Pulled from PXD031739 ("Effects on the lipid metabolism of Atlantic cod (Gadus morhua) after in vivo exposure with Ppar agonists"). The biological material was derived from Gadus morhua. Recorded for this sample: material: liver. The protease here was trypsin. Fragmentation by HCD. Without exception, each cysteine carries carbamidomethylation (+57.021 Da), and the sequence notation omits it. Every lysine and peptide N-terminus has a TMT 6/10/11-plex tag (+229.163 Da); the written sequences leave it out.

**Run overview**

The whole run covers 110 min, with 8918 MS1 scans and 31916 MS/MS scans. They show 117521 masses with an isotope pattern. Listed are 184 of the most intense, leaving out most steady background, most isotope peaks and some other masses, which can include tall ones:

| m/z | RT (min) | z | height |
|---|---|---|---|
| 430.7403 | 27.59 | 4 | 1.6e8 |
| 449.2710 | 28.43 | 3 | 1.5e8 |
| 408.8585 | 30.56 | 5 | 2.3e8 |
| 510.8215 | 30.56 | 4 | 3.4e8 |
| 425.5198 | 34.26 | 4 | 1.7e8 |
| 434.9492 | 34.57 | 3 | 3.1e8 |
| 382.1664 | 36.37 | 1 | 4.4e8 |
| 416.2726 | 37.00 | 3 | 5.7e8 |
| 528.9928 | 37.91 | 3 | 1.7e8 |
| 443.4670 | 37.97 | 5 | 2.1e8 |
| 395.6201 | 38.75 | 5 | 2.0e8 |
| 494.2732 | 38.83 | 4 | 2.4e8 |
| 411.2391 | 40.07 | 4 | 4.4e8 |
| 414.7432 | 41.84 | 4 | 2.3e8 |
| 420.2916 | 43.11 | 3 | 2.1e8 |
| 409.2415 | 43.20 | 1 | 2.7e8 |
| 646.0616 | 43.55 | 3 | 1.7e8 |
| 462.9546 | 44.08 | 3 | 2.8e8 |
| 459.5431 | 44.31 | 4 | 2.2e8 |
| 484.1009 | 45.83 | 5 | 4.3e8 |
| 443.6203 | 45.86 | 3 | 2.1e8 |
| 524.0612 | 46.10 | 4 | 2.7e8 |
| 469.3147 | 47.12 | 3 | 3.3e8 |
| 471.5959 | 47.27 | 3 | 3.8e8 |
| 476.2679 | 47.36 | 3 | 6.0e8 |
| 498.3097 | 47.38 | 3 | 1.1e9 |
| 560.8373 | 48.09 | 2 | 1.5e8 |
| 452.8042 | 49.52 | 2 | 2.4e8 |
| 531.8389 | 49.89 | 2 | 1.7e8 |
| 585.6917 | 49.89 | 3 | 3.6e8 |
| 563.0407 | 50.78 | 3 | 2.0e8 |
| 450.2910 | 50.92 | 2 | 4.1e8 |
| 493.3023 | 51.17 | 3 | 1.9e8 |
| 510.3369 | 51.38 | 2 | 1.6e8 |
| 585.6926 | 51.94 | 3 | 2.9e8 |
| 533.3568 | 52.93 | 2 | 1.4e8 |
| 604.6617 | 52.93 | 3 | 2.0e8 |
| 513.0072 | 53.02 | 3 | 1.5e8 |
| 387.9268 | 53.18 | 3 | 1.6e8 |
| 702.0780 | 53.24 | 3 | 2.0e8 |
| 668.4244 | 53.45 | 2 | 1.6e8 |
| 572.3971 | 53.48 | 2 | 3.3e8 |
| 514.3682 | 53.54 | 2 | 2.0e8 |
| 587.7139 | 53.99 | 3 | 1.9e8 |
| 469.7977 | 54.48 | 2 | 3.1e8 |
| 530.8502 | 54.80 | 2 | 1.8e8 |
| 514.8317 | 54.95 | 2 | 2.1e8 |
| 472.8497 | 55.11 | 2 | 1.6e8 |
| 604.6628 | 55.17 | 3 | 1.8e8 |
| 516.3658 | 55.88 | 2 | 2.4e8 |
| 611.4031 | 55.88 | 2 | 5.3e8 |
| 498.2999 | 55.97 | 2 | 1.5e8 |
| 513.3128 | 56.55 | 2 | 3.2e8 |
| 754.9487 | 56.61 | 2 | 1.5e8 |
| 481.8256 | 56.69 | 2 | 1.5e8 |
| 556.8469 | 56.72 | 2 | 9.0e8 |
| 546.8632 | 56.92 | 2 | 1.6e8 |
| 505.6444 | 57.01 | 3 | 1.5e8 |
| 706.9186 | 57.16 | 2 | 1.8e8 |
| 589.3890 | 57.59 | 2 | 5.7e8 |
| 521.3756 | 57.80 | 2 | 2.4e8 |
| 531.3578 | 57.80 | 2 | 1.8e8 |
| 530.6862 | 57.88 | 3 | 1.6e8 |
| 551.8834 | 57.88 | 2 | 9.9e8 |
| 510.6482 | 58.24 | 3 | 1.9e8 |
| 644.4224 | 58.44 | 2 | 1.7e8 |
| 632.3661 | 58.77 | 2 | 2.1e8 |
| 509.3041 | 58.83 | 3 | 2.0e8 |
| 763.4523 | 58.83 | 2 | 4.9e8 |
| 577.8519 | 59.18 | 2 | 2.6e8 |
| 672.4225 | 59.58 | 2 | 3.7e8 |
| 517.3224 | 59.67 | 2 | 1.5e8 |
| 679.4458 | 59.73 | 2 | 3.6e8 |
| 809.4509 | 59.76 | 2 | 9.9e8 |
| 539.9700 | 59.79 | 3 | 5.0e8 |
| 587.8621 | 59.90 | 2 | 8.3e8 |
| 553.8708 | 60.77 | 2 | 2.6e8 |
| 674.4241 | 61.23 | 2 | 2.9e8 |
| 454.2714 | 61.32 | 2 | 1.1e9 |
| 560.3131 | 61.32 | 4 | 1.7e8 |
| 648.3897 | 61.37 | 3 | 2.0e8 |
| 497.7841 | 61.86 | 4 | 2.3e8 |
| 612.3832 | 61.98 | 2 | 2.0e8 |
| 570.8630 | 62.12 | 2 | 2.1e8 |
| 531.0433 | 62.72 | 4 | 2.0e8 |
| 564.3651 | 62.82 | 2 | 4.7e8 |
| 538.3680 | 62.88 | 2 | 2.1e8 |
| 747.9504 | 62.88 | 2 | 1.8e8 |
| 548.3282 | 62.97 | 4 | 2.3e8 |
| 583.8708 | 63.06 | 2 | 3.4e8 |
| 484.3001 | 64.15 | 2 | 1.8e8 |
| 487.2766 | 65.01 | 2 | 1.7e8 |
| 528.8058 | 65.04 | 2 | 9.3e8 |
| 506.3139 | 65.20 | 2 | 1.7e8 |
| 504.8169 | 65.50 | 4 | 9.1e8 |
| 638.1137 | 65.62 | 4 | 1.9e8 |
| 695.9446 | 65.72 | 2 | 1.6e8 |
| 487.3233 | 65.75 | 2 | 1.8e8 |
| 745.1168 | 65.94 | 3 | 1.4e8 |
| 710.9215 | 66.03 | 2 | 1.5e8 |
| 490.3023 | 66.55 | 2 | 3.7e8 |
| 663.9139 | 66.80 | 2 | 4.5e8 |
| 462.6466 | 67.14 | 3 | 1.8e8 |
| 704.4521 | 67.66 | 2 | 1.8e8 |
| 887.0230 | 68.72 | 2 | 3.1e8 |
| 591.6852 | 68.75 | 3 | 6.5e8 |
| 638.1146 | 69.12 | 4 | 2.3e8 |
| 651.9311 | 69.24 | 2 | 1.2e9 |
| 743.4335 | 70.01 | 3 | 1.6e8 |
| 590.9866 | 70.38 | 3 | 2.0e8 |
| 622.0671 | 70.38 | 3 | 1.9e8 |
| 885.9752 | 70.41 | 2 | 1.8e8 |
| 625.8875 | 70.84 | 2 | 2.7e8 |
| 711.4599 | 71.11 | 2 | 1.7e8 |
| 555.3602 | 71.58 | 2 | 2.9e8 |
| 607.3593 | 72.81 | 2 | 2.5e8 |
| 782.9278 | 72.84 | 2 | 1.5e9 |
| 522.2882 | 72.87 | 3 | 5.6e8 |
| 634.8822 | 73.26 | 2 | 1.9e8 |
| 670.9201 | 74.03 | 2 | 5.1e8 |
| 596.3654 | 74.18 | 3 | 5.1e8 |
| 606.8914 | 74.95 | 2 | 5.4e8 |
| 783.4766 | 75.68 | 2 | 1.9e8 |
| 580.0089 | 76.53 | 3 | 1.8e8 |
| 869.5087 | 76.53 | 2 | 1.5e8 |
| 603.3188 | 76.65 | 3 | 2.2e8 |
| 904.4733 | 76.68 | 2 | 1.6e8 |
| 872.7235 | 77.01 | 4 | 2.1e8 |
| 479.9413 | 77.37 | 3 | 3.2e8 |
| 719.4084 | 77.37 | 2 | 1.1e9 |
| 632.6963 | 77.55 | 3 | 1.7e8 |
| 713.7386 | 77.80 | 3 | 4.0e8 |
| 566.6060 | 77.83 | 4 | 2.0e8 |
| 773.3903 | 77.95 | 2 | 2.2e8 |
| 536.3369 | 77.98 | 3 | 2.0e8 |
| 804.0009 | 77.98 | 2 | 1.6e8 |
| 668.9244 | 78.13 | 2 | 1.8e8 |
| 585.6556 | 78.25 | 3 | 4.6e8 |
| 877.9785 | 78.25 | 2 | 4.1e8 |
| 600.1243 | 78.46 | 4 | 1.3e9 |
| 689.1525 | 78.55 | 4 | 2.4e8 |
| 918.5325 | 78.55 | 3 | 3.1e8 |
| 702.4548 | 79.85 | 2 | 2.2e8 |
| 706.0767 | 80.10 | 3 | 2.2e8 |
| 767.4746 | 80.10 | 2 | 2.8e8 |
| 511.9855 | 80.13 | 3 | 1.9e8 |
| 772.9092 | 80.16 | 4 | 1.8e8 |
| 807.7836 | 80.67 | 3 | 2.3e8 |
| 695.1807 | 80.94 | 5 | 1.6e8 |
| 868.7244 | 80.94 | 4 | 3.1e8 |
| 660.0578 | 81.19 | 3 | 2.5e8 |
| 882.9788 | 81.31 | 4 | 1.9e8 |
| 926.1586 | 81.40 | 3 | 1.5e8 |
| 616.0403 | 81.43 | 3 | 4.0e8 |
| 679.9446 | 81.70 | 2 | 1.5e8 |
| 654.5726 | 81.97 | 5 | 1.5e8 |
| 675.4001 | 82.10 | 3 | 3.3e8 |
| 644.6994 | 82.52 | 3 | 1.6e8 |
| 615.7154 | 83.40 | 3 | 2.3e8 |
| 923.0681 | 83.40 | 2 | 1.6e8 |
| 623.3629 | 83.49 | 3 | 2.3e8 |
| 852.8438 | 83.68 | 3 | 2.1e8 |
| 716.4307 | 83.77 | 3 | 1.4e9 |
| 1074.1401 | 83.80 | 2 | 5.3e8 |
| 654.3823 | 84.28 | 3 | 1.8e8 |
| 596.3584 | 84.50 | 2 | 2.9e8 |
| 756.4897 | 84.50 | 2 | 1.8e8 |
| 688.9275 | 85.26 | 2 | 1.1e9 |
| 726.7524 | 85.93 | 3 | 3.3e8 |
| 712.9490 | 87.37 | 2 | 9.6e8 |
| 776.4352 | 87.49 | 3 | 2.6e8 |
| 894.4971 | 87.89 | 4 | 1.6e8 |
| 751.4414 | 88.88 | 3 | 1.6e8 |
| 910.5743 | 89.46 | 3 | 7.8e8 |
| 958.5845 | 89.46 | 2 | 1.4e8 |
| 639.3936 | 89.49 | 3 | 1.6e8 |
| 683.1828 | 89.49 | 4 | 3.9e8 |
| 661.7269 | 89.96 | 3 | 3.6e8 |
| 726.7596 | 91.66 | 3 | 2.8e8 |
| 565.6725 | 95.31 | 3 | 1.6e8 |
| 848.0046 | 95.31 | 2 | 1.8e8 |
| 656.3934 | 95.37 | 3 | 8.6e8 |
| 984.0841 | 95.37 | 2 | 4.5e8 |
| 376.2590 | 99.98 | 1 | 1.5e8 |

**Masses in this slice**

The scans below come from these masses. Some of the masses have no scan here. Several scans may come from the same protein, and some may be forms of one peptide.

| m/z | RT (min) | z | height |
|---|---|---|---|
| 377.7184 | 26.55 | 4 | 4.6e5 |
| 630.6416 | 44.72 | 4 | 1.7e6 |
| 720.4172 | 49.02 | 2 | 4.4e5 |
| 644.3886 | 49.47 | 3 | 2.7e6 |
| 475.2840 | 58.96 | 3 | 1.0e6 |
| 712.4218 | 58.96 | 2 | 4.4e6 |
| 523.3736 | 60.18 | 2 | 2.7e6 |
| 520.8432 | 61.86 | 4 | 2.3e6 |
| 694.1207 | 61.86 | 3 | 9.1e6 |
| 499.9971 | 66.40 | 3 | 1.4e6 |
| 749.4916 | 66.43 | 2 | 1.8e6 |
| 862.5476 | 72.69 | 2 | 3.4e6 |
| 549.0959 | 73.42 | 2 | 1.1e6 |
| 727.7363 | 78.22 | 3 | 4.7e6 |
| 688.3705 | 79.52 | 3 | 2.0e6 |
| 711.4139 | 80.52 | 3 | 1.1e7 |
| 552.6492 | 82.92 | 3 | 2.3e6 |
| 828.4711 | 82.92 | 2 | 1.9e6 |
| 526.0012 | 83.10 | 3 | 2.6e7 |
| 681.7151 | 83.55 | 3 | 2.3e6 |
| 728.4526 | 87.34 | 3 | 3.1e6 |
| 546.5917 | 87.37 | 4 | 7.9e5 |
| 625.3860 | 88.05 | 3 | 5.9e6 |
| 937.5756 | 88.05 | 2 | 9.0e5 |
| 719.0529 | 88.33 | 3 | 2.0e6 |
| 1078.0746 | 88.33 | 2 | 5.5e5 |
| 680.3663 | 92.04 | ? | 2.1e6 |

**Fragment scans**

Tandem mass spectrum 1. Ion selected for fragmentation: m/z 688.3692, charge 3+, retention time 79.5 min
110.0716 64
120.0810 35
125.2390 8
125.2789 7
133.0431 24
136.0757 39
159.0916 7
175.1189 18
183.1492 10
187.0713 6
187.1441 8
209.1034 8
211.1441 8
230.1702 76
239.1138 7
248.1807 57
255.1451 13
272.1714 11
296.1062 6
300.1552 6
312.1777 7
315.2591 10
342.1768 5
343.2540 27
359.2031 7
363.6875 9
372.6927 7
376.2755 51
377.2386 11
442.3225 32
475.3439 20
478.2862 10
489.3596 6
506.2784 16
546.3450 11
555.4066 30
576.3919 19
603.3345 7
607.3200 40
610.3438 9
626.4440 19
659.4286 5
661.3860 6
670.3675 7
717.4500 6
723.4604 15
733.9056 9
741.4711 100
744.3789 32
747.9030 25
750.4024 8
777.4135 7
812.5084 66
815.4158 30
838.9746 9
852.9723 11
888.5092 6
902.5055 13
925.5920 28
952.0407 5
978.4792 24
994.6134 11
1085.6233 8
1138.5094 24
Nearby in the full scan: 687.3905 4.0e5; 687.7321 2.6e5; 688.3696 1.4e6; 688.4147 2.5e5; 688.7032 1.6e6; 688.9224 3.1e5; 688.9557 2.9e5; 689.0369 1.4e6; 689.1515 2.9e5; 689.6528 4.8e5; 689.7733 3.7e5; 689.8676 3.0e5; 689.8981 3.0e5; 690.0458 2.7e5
Putative peptide: LVLADALCYAHTFSPR
How sure: 0.99
Fragment assignments: imm(H) 110.0716 | imm(F) 120.0810 | imm(C(cam)) 133.0431 | imm(Y) 136.0757 | y1 175.1189 | AD internal 187.0713 | AH internal 209.1034 | cleaved tag 230.1702 | HT internal 239.1138 | y2-NH3 255.1451 | y2 272.1714 | LAD internal 300.1552 | a1 315.2591 | y3-NH3 342.1768 | b1 343.2540 | y3 359.2031 | y6-H2O²⁺ 363.6875 | y6²⁺ 372.6927 | b2 442.3225 | b3 555.4066 | y5 607.3200 | b4 626.4440 | b5-H2O 723.4604 | b5 741.4711 | y6 744.3789 | b6 812.5084 | y7 815.4158 | b7 925.5920 | y8 978.4792 | b8 1085.6233 | y9 1138.5094

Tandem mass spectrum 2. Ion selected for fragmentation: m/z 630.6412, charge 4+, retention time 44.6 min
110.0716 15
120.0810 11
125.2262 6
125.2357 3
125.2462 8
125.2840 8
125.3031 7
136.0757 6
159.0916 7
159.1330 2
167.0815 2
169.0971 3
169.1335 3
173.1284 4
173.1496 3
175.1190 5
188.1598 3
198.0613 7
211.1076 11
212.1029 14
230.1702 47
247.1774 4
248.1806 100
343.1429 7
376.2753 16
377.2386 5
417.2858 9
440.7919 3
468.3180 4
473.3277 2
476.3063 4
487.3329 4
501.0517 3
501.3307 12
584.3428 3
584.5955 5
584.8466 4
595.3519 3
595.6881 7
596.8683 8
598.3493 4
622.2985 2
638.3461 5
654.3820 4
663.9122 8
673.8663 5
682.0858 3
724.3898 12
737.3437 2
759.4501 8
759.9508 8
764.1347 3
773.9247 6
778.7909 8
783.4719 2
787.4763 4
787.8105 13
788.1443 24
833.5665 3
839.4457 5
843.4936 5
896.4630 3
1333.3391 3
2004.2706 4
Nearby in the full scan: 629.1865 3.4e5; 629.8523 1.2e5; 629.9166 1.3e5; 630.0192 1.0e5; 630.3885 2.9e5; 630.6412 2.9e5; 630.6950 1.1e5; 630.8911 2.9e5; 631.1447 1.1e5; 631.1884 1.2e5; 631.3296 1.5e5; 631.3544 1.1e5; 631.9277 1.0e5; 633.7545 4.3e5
Putative peptide: FVKPAPIDQETTKK picked at isotope +1
How sure: 0.99
Fragment assignments: imm(F) 120.0810 | cleaved tag 230.1702 | y1 376.2753 | b1 377.2386 | b3²⁺ 417.2858 | y4²⁺ 468.3180 | b2 476.3063 | b5²⁺ 501.3307 | y6²⁺ 596.8683 | y7²⁺ 654.3820 | b8²⁺ 663.9122 | y9²⁺ 759.4501 | y9²⁺ M+1 759.9508 | b3 833.5665 | y11²⁺ 843.4936

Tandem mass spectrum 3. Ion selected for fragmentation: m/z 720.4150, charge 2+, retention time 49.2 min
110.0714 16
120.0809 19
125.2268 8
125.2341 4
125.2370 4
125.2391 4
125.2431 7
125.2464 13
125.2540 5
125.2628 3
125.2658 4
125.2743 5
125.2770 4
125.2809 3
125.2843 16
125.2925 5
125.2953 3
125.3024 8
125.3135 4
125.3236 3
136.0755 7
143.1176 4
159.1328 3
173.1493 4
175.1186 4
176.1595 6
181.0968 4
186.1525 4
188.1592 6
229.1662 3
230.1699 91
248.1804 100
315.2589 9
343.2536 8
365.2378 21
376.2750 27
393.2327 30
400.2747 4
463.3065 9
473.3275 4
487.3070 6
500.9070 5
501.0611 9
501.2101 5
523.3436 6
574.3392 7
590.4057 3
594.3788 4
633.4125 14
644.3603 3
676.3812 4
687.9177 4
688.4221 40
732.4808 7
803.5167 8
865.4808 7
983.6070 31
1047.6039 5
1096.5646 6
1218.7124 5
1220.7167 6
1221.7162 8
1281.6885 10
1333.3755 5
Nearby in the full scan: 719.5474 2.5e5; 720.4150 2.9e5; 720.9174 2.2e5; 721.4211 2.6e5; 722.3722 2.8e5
Putative peptide: YPM(ox)AVGLSK
How sure: 0.90
Fragment assignments: imm(Y) 136.0755 | cleaved tag 230.1699 | a1 365.2378 | y1 376.2750 | b1 393.2327 | y2 463.3065 | y4 633.4125 | b4-CH4SO 644.3603 | parent-CH4SO²⁺ 688.4221 | y5 732.4808 | y6 803.5167 | y8-CH4SO 983.6070 | y8 1047.6039

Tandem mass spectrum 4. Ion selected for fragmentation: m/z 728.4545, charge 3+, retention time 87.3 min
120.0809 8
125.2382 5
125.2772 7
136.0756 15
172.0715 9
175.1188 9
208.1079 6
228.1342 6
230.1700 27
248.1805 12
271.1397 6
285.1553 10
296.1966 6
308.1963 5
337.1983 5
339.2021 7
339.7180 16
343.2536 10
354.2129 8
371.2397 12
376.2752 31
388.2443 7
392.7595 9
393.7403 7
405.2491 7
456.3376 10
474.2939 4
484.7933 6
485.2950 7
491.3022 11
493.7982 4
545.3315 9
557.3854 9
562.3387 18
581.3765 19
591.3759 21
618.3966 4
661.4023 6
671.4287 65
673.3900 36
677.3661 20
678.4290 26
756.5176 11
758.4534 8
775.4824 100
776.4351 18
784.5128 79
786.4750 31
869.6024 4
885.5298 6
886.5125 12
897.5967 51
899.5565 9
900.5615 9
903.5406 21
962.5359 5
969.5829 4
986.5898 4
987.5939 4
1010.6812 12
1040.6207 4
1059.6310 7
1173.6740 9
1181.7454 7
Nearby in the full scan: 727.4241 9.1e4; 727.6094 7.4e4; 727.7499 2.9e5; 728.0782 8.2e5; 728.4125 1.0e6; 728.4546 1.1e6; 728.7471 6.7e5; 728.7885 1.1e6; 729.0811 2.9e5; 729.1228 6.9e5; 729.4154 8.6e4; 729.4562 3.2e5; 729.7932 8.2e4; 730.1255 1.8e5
Putative peptide: LLTNLLLNGVQPPPLPVR
How sure: 0.99
Fragment assignments: NG internal 172.0715 | y1 175.1188 | NL internal 228.1342 | cleaved tag 230.1700 | NGV internal 271.1397 | LNG internal 285.1553 | PPL internal 308.1963 | y6²⁺ 339.7180 | b1 343.2536 | y3-NH3 354.2129 | y3 371.2397 | y7²⁺ 388.2443 | PPPL internal 405.2491 | b2 456.3376 | b3 557.3854 | y5 581.3765 | y6-NH3 661.4023 | b4 671.4287 | y6 678.4290 | a5 756.5176 | y7-NH3 758.4534 | y7 775.4824 | b5 784.5128 | a6 869.6024 | y8-NH3 886.5125 | b6 897.5967 | y8 903.5406 | b7 1010.6812 | y10 1059.6310 | y11 1173.6740 | b9 1181.7454
Likely co-fragmented peptide: MLAQLISAYSVVDADK [z=3] - y1 376.2752 | b2 474.2939 | y2 491.3022 | b3 545.3315 | y3 562.3387 | b4 673.3900 | y4 677.3661 | y5 776.4351 | b5 786.4750 | b6 899.5565 | y7 962.5359 | b7 986.5898

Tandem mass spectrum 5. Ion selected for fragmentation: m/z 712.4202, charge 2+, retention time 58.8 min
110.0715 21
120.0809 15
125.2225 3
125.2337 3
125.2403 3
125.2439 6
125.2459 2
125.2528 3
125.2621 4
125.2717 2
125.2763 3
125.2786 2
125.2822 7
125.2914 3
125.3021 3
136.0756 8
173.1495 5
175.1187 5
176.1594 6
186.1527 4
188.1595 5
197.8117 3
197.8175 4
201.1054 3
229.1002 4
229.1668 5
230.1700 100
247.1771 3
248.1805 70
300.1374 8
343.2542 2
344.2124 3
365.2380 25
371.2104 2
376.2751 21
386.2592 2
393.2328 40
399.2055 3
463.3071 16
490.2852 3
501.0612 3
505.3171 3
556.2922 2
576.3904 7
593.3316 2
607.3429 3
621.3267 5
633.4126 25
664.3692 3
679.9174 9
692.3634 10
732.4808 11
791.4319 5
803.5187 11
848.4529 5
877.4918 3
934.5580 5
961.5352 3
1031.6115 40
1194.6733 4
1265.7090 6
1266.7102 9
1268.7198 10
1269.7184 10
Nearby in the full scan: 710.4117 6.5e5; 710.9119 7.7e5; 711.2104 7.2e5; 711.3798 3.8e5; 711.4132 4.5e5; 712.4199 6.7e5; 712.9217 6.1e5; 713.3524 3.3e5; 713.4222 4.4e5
Relative to scan 3, the neutral mass is about 15.99 Da lighter. The peaks in common include that scan's b1, y1, y2, y4, y5 and y6. Moved by the same mass: that scan's y8 to 1031.6115.
Putative peptide: YPMAVGLSK
How sure: 0.99
Fragment assignments: imm(Y) 136.0756 | cleaved tag 230.1700 | PMA internal 300.1374 | a1 365.2380 | y1 376.2751 | b1 393.2328 | PMAV internal 399.2055 | y2 463.3071 | b2 490.2852 | y3 576.3904 | a3 593.3316 | b3 621.3267 | y4 633.4126 | a4 664.3692 | b4 692.3634 | y5 732.4808 | b5 791.4319 | y6 803.5187 | b6 848.4529 | y7 934.5580 | b7 961.5352 | y8 1031.6115

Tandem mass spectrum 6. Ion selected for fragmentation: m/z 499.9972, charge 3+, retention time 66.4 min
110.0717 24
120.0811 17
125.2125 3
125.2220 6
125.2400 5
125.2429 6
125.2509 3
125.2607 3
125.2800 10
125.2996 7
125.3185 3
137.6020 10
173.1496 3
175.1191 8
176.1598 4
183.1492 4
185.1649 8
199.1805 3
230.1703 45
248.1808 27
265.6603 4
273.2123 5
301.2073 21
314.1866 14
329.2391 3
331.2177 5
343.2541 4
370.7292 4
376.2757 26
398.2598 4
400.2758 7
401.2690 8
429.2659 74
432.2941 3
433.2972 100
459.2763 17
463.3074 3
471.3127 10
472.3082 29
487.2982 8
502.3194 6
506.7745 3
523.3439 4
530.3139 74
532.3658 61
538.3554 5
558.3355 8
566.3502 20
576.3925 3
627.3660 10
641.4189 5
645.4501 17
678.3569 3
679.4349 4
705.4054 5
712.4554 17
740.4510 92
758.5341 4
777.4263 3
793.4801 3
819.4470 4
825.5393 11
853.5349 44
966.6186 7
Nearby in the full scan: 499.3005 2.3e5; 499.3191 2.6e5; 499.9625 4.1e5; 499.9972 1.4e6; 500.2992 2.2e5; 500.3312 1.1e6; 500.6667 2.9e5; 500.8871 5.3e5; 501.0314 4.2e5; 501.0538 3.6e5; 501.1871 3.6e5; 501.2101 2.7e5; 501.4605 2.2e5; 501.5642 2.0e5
Putative peptide: TQAPLLLVGK
How sure: 0.99
Fragment assignments: cleaved tag 230.1703 | b1 331.2177 | y1 376.2757 | y2 433.2972 | b2 459.2763 | a3 502.3194 | b3 530.3139 | y3 532.3658 | b4 627.3660 | y4 645.4501 | a5 712.4554 | b5 740.4510 | y5 758.5341 | a6 825.5393 | b6 853.5349 | b7 966.6186

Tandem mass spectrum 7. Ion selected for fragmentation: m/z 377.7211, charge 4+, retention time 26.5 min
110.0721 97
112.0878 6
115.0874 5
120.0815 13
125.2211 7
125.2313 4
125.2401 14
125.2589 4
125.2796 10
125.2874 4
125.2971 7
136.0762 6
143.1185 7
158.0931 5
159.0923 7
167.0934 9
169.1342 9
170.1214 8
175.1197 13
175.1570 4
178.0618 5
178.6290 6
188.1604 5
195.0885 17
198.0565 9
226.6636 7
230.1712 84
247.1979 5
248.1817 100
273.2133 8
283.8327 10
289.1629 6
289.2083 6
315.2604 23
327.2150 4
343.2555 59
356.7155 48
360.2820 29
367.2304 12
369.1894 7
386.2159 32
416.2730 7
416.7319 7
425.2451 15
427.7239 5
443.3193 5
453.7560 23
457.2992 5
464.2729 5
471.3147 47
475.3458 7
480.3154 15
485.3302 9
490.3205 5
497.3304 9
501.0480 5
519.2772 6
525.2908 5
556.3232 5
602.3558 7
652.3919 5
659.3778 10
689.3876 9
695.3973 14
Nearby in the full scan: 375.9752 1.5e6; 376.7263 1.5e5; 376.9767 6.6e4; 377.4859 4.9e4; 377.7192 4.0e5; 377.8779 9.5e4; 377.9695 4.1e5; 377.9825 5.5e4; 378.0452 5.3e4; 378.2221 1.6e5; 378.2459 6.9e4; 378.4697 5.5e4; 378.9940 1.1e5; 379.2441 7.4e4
Putative peptide: LQMGHGLRPGGR
How sure: 0.90
Fragment assignments: imm(H) 110.0721 | imm(R-NH3) 112.0878 | y1-NH3 158.0931 | GH-CO internal 167.0934 | y1 175.1197 | GH internal 195.0885 | cleaved tag 230.1712 | y8³⁺ 283.8327 | y3 289.1629 | a1 315.2604 | GLR internal 327.2150 | b1 343.2555 | y7²⁺ 356.7155 | y4-NH3 369.1894 | y4 386.2159 | y8-NH3²⁺ 416.7319 | y8²⁺ 425.2451 | a2 443.3193 | y9²⁺ 453.7560 | HGLR internal 464.2729 | b2 471.3147 | y10²⁺ 519.2772 | y5-NH3 525.2908 | b3 602.3558 | b4 659.3778 | y7-NH3 695.3973

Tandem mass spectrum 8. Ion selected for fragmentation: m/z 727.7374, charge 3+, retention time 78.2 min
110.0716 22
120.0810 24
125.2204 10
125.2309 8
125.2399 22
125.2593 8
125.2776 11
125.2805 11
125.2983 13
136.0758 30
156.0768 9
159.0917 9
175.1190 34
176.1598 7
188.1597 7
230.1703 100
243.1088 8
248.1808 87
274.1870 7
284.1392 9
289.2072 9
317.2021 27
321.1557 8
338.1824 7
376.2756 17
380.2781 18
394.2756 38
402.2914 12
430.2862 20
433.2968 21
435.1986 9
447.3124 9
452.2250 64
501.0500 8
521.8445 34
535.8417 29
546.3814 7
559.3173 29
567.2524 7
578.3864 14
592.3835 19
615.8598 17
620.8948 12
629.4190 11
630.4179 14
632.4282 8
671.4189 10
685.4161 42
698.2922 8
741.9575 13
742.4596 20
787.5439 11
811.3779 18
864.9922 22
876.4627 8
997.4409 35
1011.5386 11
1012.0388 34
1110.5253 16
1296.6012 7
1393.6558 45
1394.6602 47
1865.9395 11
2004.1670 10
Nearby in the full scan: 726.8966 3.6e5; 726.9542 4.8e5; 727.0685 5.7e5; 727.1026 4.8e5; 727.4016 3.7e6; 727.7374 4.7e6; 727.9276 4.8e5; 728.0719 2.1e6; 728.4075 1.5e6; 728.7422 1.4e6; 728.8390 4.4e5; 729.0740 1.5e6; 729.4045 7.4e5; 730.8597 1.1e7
Putative peptide: SIKPWLGELMDNYR picked at isotope +1
How sure: 0.99
Fragment assignments: imm(Y) 136.0758 | imm(W) 159.0917 | y1 175.1190 | cleaved tag 230.1703 | PW internal 284.1392 | a1 289.2072 | b1 317.2021 | y2-NH3 321.1557 | y2 338.1824 | b3²⁺ 394.2756 | a2 402.2914 | b2 430.2862 | y3-NH3 435.1986 | y3 452.2250 | b5²⁺ 535.8417 | y4 567.2524 | b6²⁺ 592.3835 | b7²⁺ 620.8948 | b8²⁺ 685.4161 | y5 698.2922 | b9²⁺ 741.9575 | b9²⁺ M+1 742.4596 | b3 787.5439 | y6 811.3779 | b11²⁺ 864.9922 | y8 997.4409 | y9 1110.5253 | y10 1296.6012 | y11 1393.6558 | y11 M+1 1394.6602

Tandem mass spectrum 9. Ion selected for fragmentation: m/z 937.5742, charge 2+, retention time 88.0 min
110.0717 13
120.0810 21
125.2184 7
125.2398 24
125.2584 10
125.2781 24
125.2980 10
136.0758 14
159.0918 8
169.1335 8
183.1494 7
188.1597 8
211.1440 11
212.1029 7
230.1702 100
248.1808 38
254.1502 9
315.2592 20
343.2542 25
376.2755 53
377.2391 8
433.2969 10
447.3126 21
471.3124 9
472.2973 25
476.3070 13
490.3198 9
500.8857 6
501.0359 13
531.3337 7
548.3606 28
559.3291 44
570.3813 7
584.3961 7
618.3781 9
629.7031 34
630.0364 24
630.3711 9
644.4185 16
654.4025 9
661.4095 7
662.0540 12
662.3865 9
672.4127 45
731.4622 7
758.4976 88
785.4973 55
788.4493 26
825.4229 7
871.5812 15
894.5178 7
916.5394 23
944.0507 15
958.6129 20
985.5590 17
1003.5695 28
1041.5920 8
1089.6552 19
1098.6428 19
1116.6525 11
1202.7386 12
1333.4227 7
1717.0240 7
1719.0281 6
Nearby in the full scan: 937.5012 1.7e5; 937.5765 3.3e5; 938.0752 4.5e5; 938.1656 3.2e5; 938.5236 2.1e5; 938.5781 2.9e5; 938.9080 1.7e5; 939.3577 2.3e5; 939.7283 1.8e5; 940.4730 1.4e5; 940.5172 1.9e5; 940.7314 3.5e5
Putative peptide: IESILMSLPLTAK
How sure: 0.99
Fragment assignments: LP-CO internal 183.1494 | LP internal 211.1440 | cleaved tag 230.1702 | a1 315.2592 | b1 343.2542 | y1 376.2755 | y2 447.3126 | b2 472.2973 | a3 531.3337 | y3 548.3606 | b3 559.3291 | y4-NH3 644.4185 | b4-H2O 654.4025 | b4 672.4127 | y5 758.4976 | b5 785.4973 | y6 871.5812 | b6 916.5394 | y7 958.6129 | b7-H2O 985.5590 | b7 1003.5695 | y8 1089.6552 | b8-H2O 1098.6428 | b8 1116.6525 | y9 1202.7386

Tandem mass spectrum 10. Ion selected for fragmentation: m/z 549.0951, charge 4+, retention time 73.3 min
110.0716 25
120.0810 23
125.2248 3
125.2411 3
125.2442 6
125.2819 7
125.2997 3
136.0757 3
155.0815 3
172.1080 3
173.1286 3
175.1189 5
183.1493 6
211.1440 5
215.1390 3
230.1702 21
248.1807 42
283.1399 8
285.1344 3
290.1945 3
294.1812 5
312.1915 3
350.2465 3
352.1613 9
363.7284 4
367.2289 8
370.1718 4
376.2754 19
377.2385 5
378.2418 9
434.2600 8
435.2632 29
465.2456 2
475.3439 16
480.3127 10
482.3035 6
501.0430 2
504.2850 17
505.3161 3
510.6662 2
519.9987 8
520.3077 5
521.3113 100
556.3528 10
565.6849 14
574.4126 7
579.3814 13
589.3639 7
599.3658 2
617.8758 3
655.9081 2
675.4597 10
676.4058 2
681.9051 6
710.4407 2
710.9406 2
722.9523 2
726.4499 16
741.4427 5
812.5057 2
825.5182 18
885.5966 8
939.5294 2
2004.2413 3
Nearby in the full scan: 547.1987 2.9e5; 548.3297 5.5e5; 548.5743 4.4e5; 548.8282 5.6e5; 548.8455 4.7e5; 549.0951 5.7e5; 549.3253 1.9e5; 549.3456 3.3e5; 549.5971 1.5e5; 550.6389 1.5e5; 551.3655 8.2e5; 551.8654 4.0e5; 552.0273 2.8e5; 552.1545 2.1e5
Putative peptide: HIVFVPGQSIPLTVVK picked at isotope +1
How sure: 0.99
Fragment assignments: imm(H) 110.0716 | imm(F) 120.0810 | cleaved tag 230.1702 | PGQ internal 283.1399 | b3²⁺ 290.1945 | PLT-H2O internal 294.1812 | PLT internal 312.1915 | b4²⁺ 363.7284 | b1 367.2289 | PGQS internal 370.1718 | y1 376.2754 | y2 475.3439 | b2 480.3127 | y3 574.4126 | b3 579.3814 | y4 675.4597 | b4 726.4499 | b5 825.5182 | y6 885.5966

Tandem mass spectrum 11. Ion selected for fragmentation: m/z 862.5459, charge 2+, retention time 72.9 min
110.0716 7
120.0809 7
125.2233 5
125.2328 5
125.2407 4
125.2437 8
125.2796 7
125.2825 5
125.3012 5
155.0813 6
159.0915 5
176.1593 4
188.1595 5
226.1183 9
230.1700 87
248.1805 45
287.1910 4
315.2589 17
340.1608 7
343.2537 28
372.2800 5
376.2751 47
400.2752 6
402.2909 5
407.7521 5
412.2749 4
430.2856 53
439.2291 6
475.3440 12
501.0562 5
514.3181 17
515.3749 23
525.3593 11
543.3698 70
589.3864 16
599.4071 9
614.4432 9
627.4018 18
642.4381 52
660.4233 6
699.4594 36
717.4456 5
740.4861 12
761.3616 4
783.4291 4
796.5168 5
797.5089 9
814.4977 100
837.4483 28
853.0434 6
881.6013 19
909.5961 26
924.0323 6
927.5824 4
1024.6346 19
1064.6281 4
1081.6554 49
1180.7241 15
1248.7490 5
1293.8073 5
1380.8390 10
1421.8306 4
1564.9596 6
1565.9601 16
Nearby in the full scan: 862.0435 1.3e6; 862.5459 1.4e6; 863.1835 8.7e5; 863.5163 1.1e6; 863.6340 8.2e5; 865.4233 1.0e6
Putative peptide: LSLVGPLPGANVK picked at isotope +1
How sure: 0.99
Fragment assignments: GP internal 155.0813 | PGA internal 226.1183 | cleaved tag 230.1700 | a1 315.2589 | PGAN internal 340.1608 | b1 343.2537 | y1 376.2751 | a2 402.2909 | y6²⁺ 407.7521 | b2-H2O 412.2749 | b2 430.2856 | PGANV internal 439.2291 | y2 475.3440 | a3 515.3749 | b3-H2O 525.3593 | b3 543.3698 | y3 589.3864 | a4 614.4432 | b4 642.4381 | y4 660.4233 | b5 699.4594 | y5 717.4456 | b6 796.5168 | y6 814.4977 | parent-H2O²⁺ 853.0434 | a7 881.6013 | b7 909.5961 | y7 927.5824 | y8 1024.6346 | y9-NH3 1064.6281 | y9 1081.6554 | y10 1180.7241 | b11 1248.7490 | y11 1293.8073 | y12 1380.8390

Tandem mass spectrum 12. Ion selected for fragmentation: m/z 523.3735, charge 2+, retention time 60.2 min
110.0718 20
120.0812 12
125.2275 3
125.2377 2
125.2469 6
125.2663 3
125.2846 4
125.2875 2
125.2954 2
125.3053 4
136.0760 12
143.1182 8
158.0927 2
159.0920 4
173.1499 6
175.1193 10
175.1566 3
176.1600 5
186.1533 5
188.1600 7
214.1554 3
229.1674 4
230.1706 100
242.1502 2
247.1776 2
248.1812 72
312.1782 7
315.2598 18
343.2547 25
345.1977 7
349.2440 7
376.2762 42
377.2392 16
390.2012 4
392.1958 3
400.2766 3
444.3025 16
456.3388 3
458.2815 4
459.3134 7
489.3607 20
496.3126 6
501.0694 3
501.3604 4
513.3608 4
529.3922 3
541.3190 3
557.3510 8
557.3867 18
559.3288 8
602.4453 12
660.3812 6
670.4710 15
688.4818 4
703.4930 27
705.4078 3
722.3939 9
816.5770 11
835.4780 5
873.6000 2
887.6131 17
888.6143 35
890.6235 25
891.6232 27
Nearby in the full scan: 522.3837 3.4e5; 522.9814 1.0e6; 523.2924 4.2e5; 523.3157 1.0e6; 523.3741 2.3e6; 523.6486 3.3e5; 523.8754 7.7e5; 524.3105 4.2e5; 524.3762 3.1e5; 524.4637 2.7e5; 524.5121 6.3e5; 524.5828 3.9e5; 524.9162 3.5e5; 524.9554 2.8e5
Putative peptide: no peptide assigned

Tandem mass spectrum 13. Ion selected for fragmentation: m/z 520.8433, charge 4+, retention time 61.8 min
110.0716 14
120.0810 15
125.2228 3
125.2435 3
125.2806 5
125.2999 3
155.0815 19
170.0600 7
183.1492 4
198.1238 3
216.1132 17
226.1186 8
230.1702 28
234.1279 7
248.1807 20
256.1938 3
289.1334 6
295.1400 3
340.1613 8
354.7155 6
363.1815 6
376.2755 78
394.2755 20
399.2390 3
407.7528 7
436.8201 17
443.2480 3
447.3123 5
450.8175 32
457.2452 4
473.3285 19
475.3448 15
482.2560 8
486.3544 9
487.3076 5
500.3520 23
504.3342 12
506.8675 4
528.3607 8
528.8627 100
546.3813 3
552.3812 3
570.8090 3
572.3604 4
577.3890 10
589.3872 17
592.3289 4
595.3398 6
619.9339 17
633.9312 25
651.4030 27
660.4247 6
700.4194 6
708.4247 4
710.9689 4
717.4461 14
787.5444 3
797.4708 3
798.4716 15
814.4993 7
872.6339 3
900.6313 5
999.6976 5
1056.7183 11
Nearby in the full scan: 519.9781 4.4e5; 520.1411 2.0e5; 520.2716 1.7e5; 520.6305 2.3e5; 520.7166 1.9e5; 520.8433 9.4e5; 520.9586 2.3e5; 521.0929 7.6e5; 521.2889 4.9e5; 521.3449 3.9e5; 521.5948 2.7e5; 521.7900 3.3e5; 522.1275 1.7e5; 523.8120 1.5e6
Putative peptide: KLSLVGPLPGANVK
How sure: 0.99
Fragment assignments: GP internal 155.0815 | PGA internal 226.1186 | cleaved tag 230.1702 | PGAN internal 340.1613 | y1 376.2755 | b3²⁺ 394.2755 | y6-NH3²⁺ 399.2390 | y6²⁺ 407.7528 | b4²⁺ 450.8175 | y2 475.3448 | b5²⁺ 500.3520 | b6²⁺ 528.8627 | y3-NH3 572.3604 | b7²⁺ 577.3890 | y3 589.3872 | b8²⁺ 633.9312 | y4 660.4247 | y5-NH3 700.4194 | b10²⁺ 710.9689 | y5 717.4461 | b3 787.5444 | y6-NH3 797.4708 | y6 814.4993 | a4 872.6339 | b4 900.6313 | b5 999.6976 | b6 1056.7183

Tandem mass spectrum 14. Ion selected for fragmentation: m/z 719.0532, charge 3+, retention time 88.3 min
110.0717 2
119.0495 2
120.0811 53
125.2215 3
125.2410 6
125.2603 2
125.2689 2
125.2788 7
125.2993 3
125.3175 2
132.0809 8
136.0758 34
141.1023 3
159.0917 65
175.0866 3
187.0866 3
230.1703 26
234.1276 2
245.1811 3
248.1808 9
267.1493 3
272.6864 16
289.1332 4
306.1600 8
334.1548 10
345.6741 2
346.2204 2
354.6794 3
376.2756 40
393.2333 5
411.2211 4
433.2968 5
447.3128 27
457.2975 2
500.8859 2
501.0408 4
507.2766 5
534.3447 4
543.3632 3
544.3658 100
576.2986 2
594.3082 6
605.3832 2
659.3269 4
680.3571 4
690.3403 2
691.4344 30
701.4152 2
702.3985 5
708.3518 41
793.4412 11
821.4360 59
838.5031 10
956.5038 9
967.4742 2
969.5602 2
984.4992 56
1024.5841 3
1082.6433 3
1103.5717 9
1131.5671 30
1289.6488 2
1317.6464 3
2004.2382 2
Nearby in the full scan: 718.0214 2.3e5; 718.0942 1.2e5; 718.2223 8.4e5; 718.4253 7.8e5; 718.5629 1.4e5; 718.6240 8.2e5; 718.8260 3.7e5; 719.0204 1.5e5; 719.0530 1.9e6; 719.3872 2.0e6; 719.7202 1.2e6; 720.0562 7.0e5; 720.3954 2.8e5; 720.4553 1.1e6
Putative peptide: YNSNLYFWFFPAK
How sure: 0.99
Fragment assignments: imm(F) 120.0811 | imm(Y) 136.0758 | imm(W) 159.0917 | cleaved tag 230.1703 | y3²⁺ 272.6864 | FW-CO internal 306.1600 | FW internal 334.1548 | y4²⁺ 346.2204 | y1 376.2756 | b1 393.2333 | y2 447.3128 | b2 507.2766 | y3 544.3658 | b3-H2O 576.2986 | b3 594.3082 | a4 680.3571 | b4-H2O 690.3403 | y4 691.4344 | b4 708.3518 | a5 793.4412 | b5 821.4360 | y5 838.5031 | a6 956.5038 | b6-NH3 967.4742 | b6 984.4992 | y6 1024.5841 | a7 1103.5717 | b7 1131.5671 | a8 1289.6488 | b8 1317.6464

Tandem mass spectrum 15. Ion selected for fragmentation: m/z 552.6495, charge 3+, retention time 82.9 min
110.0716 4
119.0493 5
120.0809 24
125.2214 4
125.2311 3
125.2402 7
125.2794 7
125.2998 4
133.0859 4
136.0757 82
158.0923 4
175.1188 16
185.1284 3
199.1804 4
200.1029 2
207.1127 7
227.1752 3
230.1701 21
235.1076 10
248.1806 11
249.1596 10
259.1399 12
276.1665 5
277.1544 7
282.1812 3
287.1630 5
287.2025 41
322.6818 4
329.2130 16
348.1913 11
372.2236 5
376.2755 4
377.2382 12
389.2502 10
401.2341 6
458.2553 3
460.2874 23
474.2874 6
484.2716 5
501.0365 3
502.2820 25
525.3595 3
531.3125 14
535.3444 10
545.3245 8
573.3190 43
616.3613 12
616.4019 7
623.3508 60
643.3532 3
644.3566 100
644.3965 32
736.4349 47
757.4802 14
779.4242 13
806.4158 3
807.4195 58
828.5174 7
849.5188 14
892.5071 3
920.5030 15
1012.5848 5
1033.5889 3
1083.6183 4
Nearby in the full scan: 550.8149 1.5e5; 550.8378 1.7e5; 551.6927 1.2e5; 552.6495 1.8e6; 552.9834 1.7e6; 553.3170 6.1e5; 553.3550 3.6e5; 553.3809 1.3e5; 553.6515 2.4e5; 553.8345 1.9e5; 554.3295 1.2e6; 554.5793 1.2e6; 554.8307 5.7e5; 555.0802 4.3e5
Putative peptide: GNTAAYLLYALTR
How sure: 0.99
Fragment assignments: imm(Y) 136.0757 | y1-NH3 158.0923 | y1 175.1188 | AL internal 185.1284 | LL-CO internal 199.1804 | AY-CO internal 207.1127 | LL internal 227.1752 | cleaved tag 230.1701 | AY internal 235.1076 | YL-CO internal 249.1596 | y2-NH3 259.1399 | y2 276.1665 | YL internal 277.1544 | AYL internal 348.1913 | y3-NH3 372.2236 | y3 389.2502 | b2 401.2341 | y4 460.2874 | a3 474.2874 | b3-H2O 484.2716 | b3 502.2820 | a4 545.3245 | b4 573.3190 | a5 616.3613 | y5 623.3508 | b5 644.3566 | y6 736.4349 | a6 779.4242 | b6 807.4195 | y7 849.5188 | a7 892.5071 | b7 920.5030 | y8 1012.5848 | b8 1033.5889 | y9 1083.6183

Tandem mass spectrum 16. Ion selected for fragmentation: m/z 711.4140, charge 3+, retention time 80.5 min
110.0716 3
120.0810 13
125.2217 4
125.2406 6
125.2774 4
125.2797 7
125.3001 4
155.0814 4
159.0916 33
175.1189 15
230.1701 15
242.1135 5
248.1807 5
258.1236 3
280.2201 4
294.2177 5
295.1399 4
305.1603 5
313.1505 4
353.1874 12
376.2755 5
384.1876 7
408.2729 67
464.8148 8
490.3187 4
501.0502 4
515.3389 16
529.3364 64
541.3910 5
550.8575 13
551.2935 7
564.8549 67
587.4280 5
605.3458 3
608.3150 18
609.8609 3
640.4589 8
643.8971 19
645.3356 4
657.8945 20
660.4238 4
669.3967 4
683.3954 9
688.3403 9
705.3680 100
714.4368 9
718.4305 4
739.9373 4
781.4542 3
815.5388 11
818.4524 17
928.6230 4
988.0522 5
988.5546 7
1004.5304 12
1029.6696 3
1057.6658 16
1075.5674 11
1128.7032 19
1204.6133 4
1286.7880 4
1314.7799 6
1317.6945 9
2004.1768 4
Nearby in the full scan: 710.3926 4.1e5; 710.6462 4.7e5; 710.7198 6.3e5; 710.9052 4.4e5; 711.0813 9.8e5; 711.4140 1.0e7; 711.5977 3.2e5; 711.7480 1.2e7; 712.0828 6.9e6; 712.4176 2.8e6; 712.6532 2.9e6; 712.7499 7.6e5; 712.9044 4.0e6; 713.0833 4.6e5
Putative peptide: KLDLEAWLPGSAAFR
How sure: 0.99
Fragment assignments: imm(F) 120.0810 | PG internal 155.0814 | imm(W) 159.0916 | y1 175.1189 | cleaved tag 230.1701 | PGS internal 242.1135 | AW internal 258.1236 | b1²⁺ 294.2177 | y2-NH3 305.1603 | PGSA internal 313.1505 | y7²⁺ 353.1874 | PGSAA internal 384.1876 | b3²⁺ 408.2729 | b4²⁺ 464.8148 | b5²⁺ 529.3364 | y5 551.2935 | b6²⁺ 564.8549 | b1 587.4280 | y6 608.3150 | b7²⁺ 657.8945 | y7-NH3 688.3403 | y7 705.3680 | b8²⁺ 714.4368 | b3 815.5388 | y8 818.4524 | b4 928.6230 | y9 1004.5304 | a5 1029.6696 | b5 1057.6658 | y10 1075.5674 | b6 1128.7032 | y11 1204.6133 | a7 1286.7880 | b7 1314.7799 | y12 1317.6945

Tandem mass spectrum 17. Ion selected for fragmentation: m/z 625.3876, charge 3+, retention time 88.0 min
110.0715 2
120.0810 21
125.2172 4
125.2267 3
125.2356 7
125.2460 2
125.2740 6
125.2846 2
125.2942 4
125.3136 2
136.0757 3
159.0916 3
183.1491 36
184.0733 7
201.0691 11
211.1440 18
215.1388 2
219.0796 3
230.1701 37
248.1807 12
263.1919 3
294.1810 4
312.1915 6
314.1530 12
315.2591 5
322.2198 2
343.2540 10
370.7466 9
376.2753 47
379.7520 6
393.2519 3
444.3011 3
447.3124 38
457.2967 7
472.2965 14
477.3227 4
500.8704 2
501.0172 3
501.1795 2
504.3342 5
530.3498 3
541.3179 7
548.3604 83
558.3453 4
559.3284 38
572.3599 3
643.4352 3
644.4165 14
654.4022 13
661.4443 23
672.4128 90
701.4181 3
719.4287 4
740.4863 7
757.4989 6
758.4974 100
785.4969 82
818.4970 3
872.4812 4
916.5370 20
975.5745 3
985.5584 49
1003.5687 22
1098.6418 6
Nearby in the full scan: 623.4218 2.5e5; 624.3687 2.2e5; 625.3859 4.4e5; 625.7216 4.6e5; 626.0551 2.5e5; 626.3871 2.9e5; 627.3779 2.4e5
Same neutral mass as scan 9, at another charge and at about the same time. Shared peaks include that scan's b4, b5, b6, b7, y1, y2, y3 and y5.
Putative peptide: IESILMSLPLTAK
How sure: 0.99
Fragment assignments: LP-CO internal 183.1491 | MS-H2O internal 201.0691 | LP internal 211.1440 | LT internal 215.1388 | MS internal 219.0796 | cleaved tag 230.1701 | PLT-H2O internal 294.1810 | PLT internal 312.1915 | a1 315.2591 | y4-H2O²⁺ 322.2198 | b1 343.2540 | y5-H2O²⁺ 370.7466 | y1 376.2753 | y5²⁺ 379.7520 | a2 444.3011 | y2 447.3124 | b2 472.2965 | y3-H2O 530.3498 | b3-H2O 541.3179 | y3 548.3604 | b3 559.3284 | y4-H2O 643.4352 | y4-NH3 644.4165 | b4-H2O 654.4022 | y4 661.4443 | b4 672.4128 | y5-H2O 740.4863 | a5 757.4989 | y5 758.4974 | b5 785.4969 | b6 916.5370 | a7 975.5745 | b7-H2O 985.5584 | b7 1003.5687 | b8-H2O 1098.6418

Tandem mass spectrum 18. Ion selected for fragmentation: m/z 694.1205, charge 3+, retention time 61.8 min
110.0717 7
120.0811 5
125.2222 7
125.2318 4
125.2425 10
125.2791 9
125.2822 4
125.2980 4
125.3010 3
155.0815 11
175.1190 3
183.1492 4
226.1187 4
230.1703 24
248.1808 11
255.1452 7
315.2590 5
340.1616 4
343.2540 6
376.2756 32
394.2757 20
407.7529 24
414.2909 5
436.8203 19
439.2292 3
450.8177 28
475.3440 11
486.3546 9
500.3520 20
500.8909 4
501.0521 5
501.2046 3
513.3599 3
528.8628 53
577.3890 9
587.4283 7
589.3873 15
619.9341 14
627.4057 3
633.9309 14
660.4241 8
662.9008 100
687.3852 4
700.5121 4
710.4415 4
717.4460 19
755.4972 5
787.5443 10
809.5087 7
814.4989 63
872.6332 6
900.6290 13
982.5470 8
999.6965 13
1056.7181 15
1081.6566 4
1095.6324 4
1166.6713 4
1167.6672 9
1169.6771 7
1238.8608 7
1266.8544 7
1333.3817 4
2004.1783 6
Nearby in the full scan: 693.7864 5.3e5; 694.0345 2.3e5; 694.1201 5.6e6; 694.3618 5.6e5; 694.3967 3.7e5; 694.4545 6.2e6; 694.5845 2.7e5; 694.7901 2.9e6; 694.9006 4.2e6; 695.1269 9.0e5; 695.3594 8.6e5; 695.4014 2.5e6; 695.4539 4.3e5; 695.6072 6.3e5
The same neutral mass as scan 13, in a different charge state and at about the same time. Recurring here: that scan's b8²⁺, y1, y2, y3, y4, y5, y6 and y6²⁺.
Putative peptide: KLSLVGPLPGANVK
How sure: 0.99
Fragment assignments: GP internal 155.0815 | PGA internal 226.1187 | cleaved tag 230.1703 | PGAN internal 340.1616 | y1 376.2756 | b3²⁺ 394.2757 | y6²⁺ 407.7529 | PGANV internal 439.2292 | b4²⁺ 450.8177 | y2 475.3440 | b5²⁺ 500.3520 | b6²⁺ 528.8628 | b7²⁺ 577.3890 | b1 587.4283 | y3 589.3873 | b8²⁺ 633.9309 | y4 660.4241 | b2 700.5121 | y5 717.4460 | b3 787.5443 | y6 814.4989 | a4 872.6332 | b4 900.6290 | b5 999.6965 | b6 1056.7181 | y9 1081.6566 | a8 1238.8608 | b8 1266.8544

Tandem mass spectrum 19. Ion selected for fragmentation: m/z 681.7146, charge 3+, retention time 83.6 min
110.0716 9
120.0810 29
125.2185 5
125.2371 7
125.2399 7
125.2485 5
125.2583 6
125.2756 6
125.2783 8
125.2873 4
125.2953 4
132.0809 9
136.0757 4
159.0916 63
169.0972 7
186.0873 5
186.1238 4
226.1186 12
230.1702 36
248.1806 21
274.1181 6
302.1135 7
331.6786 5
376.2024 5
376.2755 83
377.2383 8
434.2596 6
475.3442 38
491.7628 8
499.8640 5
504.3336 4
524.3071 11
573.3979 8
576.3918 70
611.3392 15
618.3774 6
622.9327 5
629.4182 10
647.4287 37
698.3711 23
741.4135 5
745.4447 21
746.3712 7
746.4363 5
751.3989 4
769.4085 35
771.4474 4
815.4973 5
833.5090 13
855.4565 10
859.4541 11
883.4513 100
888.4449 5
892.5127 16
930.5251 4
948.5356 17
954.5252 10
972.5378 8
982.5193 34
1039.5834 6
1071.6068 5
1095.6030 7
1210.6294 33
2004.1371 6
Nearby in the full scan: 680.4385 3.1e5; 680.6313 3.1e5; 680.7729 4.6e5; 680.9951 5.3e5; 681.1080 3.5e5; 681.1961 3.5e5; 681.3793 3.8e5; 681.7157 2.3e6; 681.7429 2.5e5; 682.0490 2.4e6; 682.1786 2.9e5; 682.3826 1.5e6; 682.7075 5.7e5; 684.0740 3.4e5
Putative peptide: FFSSANVIDWATVK
How sure: 0.99
Fragment assignments: imm(F) 120.0810 | imm(W) 159.0916 | AN internal 186.0873 | cleaved tag 230.1702 | DW-CO internal 274.1181 | DW internal 302.1135 | y1 376.2755 | b1 377.2383 | y2 475.3442 | b2 524.3071 | y3 576.3918 | b3 611.3392 | y4-H2O 629.4182 | y4 647.4287 | b4 698.3711 | a5 741.4135 | b5-H2O 751.3989 | b5 769.4085 | y5-H2O 815.4973 | y5 833.5090 | a6 855.4565 | b6 883.4513 | y6-H2O 930.5251 | y6 948.5356 | a7 954.5252 | b7 982.5193 | b8 1095.6030 | b9 1210.6294

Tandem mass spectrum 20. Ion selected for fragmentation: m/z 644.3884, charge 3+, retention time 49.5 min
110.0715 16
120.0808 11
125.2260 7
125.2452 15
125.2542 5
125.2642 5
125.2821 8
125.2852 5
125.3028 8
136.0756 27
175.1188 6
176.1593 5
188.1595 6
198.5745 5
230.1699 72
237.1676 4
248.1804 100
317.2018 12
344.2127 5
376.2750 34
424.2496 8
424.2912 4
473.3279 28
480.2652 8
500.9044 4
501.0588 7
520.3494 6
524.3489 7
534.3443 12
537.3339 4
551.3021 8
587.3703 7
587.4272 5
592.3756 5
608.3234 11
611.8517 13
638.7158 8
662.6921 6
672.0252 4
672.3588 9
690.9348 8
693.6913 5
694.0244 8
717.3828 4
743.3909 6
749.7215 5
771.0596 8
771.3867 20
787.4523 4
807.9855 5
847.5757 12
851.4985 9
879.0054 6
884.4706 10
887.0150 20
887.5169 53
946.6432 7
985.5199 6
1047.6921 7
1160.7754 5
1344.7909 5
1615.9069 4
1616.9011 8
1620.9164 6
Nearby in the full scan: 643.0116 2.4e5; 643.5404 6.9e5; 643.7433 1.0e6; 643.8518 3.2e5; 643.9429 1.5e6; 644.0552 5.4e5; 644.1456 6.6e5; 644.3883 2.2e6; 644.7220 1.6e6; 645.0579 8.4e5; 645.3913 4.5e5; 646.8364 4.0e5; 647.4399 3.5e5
Putative peptide: SYAGYLTVNKK
How sure: 0.99
Fragment assignments: imm(Y) 136.0756 | cleaved tag 230.1699 | b1 317.2018 | y1 376.2750 | y3²⁺ 424.2912 | b2 480.2652 | y5²⁺ 524.3489 | b3 551.3021 | b4 608.3234 | parent-NH3³⁺ 638.7158 | y8²⁺ 690.9348 | a5 743.3909 | b5 771.3867 | y10²⁺ 807.9855 | y3 847.5757 | b6 884.4706 | y4 946.6432 | b7 985.5199 | y5 1047.6921 | y6 1160.7754

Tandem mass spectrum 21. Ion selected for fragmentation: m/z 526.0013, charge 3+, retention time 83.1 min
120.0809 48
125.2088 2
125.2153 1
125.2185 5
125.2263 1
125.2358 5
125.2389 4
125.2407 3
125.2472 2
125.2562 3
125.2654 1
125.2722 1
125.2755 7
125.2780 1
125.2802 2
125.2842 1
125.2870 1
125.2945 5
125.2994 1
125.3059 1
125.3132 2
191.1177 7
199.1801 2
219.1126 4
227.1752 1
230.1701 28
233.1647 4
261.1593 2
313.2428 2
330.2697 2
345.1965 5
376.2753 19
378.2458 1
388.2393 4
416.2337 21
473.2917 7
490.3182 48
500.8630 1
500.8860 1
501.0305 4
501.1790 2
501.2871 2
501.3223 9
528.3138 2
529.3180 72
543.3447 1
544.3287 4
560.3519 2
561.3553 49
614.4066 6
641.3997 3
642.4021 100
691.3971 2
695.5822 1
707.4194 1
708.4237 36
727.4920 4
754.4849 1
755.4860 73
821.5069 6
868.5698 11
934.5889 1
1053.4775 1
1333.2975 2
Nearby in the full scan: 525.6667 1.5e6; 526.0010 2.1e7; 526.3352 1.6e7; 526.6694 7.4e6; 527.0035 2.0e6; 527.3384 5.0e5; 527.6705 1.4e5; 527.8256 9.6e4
Putative peptide: DALLLIFANK
How sure: 0.50
Competing matches: DAIILIFANK [0.50]
I/L variants: identical fragment masses.
Fragment assignments for the first candidate: imm(F) 120.0809 | FA-CO internal 191.1177 | LL-CO internal 199.1801 | FA internal 219.1126 | LL internal 227.1752 | cleaved tag 230.1701 | IF-CO internal 233.1647 | IF internal 261.1593 | b1 345.1965 | y1 376.2753 | a2 388.2393 | b2 416.2337 | y2-NH3 473.2917 | y2 490.3182 | a3 501.3223 | b3 529.3180 | y3-H2O 543.3447 | y3-NH3 544.3287 | y3 561.3553 | a4 614.4066 | b4 642.4021 | y4-NH3 691.3971 | y4 708.4237 | a5 727.4920 | b5 755.4860 | y5 821.5069 | b6 868.5698 | y6 934.5889

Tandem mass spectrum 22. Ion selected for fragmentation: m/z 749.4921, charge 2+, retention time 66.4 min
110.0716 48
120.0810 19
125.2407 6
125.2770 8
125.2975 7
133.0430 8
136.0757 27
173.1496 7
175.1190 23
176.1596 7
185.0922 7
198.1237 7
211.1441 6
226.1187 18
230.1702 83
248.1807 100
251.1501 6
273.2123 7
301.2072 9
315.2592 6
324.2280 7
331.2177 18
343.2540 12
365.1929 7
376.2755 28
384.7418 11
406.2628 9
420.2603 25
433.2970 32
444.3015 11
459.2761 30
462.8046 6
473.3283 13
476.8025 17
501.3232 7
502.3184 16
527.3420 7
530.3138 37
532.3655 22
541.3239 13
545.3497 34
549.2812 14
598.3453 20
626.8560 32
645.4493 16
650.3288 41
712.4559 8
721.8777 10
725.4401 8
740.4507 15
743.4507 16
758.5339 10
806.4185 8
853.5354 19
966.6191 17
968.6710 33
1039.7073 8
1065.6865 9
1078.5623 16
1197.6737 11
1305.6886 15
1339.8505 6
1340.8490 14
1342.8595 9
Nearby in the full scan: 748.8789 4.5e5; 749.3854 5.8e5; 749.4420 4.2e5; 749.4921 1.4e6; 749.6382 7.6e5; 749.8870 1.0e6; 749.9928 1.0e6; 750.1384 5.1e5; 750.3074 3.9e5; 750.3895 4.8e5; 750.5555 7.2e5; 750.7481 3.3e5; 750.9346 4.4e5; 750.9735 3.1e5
Same neutral mass as scan 6, at another charge and at about the same time. The peaks in common include scan 6's b5, b6, b7, y1, y2, y3, y4 and y5.
Putative peptide: TQAPLLLVGK
How sure: 0.99
Fragment assignments: cleaved tag 230.1702 | PLL internal 324.2280 | b1 331.2177 | y1 376.2755 | y2 433.2970 | b2 459.2761 | a3 502.3184 | b3 530.3138 | y3 532.3655 | y4 645.4493 | a5 712.4559 | b5 740.4507 | y5 758.5339 | b6 853.5354 | b7 966.6191 | y7 968.6710 | y8 1039.7073 | b8 1065.6865

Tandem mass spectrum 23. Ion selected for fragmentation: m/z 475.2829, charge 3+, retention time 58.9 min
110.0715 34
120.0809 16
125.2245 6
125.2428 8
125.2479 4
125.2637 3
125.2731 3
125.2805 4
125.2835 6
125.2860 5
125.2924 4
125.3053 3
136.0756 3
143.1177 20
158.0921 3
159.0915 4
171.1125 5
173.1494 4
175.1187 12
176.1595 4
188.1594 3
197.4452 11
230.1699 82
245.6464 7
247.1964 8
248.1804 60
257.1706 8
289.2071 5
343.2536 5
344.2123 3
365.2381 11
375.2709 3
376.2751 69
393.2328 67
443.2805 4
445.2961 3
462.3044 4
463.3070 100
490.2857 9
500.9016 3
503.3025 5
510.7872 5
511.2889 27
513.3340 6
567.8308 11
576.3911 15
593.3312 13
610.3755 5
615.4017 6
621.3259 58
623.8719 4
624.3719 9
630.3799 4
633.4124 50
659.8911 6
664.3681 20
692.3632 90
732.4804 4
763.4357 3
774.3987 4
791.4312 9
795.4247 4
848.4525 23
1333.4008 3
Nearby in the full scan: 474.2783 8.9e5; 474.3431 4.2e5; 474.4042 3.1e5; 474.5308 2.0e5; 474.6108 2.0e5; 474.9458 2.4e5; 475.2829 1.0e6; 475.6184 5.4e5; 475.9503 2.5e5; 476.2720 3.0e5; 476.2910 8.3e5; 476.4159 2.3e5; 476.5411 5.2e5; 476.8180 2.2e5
Same neutral mass as scan 5, in a different charge state and at about the same time. Recurring here: scan 5's b4, b5, b6, y1, y2, y3, y4 and y5.
Putative peptide: YPMAVGLSK
How sure: 0.99
Fragment assignments: imm(Y) 136.0756 | AV-CO internal 143.1177 | AV internal 171.1125 | cleaved tag 230.1699 | a1 365.2381 | y1 376.2751 | b1 393.2328 | y2-H2O 445.2961 | y2 463.3070 | b2 490.2857 | y3 576.3911 | a3 593.3312 | y4-H2O 615.4017 | b3 621.3259 | y4 633.4124 | a4 664.3681 | b4 692.3632 | y5 732.4804 | a5 763.4357 | b5 791.4312 | b6 848.4525

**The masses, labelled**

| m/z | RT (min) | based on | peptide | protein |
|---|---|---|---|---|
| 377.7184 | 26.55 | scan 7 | LQMGHGLRPGGR | Pentraxin family member (A0A8C5CNS7) |
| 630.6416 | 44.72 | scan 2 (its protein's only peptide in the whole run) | FVKPAPIDQETTKK picked at isotope +1 | serine--tRNA ligase (A0A8C4Z3L4) (rests on one peptide) |
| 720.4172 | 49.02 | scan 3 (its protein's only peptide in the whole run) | YPM(ox)AVGLSK | rpl36 (rests on one peptide) |
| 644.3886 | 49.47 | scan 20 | SYAGYLTVNKK | CPVL |
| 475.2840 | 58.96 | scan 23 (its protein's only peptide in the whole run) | YPMAVGLSK | rpl36 (rests on one peptide) |
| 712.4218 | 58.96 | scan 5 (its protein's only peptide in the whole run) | YPMAVGLSK | rpl36 (rests on one peptide) |
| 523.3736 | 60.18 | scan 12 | not assigned | - |
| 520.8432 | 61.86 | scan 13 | KLSLVGPLPGANVK | CPVL |
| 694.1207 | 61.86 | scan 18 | KLSLVGPLPGANVK | CPVL |
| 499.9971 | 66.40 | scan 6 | TQAPLLLVGK | LAP3 |
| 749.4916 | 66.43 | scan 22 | TQAPLLLVGK | LAP3 |
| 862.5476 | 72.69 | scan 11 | LSLVGPLPGANVK picked at isotope +1 | CPVL |
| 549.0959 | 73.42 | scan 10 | HIVFVPGQSIPLTVVK picked at isotope +1 | rars1 |
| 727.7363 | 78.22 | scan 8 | SIKPWLGELMDNYR picked at isotope +1 | CPVL |
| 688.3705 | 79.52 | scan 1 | LVLADALCYAHTFSPR | LAP3 |
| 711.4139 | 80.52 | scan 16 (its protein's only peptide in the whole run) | KLDLEAWLPGSAAFR | serine--tRNA ligase (A0A8C4Z3L4) (rests on one peptide) |
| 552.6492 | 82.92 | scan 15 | GNTAAYLLYALTR | rars1 |
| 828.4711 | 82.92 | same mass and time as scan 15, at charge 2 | GNTAAYLLYALTR | rars1 |
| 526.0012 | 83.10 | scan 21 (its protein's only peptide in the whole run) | DALLLIFANK (I or L uncertain) | trim23 (rests on one peptide) |
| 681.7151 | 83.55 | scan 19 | FFSSANVIDWATVK | Pentraxin family member (A0A8C5CNS7) |
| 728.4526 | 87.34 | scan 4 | LLTNLLLNGVQPPPLPVR | rars1 |
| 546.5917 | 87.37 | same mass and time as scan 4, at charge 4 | LLTNLLLNGVQPPPLPVR | rars1 |
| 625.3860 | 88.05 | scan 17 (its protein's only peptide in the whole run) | IESILMSLPLTAK | cpox (rests on one peptide) |
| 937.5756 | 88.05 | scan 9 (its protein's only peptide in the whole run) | IESILMSLPLTAK | cpox (rests on one peptide) |
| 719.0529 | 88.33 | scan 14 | YNSNLYFWFFPAK | CPVL |
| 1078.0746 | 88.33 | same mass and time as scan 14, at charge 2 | YNSNLYFWFFPAK | CPVL |
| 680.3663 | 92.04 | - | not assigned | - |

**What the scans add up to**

- Scans 1, 6 and 22: 2 peptides of Cytosol aminopeptidase (LAP3, A0A8C5CAN1). These scans cover residues 279-288 and 375-390 of its 524 residues.
- Scans 2 and 16: 2 peptides of serine--tRNA ligase (A0A8C4Z3L4). These scans cover residues 405-419 and 499-512 of its 541 residues.
- Scans 4, 10 and 15: 3 peptides of Arginine--tRNA ligase, cytoplasmic (rars1, A0A8C4ZNE3). These scans cover residues 174-191, 362-377 and 528-540 of its 660 residues.
- Scans 7 and 19: 2 peptides of Pentraxin family member (LOC115535833, A0A8C5CNS7). These scans cover residues 157-168 and 215-228 of its 241 residues.
- Scans 8, 11, 13, 14, 18 and 20: 5 peptides of Probable serine carboxypeptidase CPVL (CPVL, A0A8C5CCX5). These scans cover residues 63-100 and 370-383 of its 524 residues.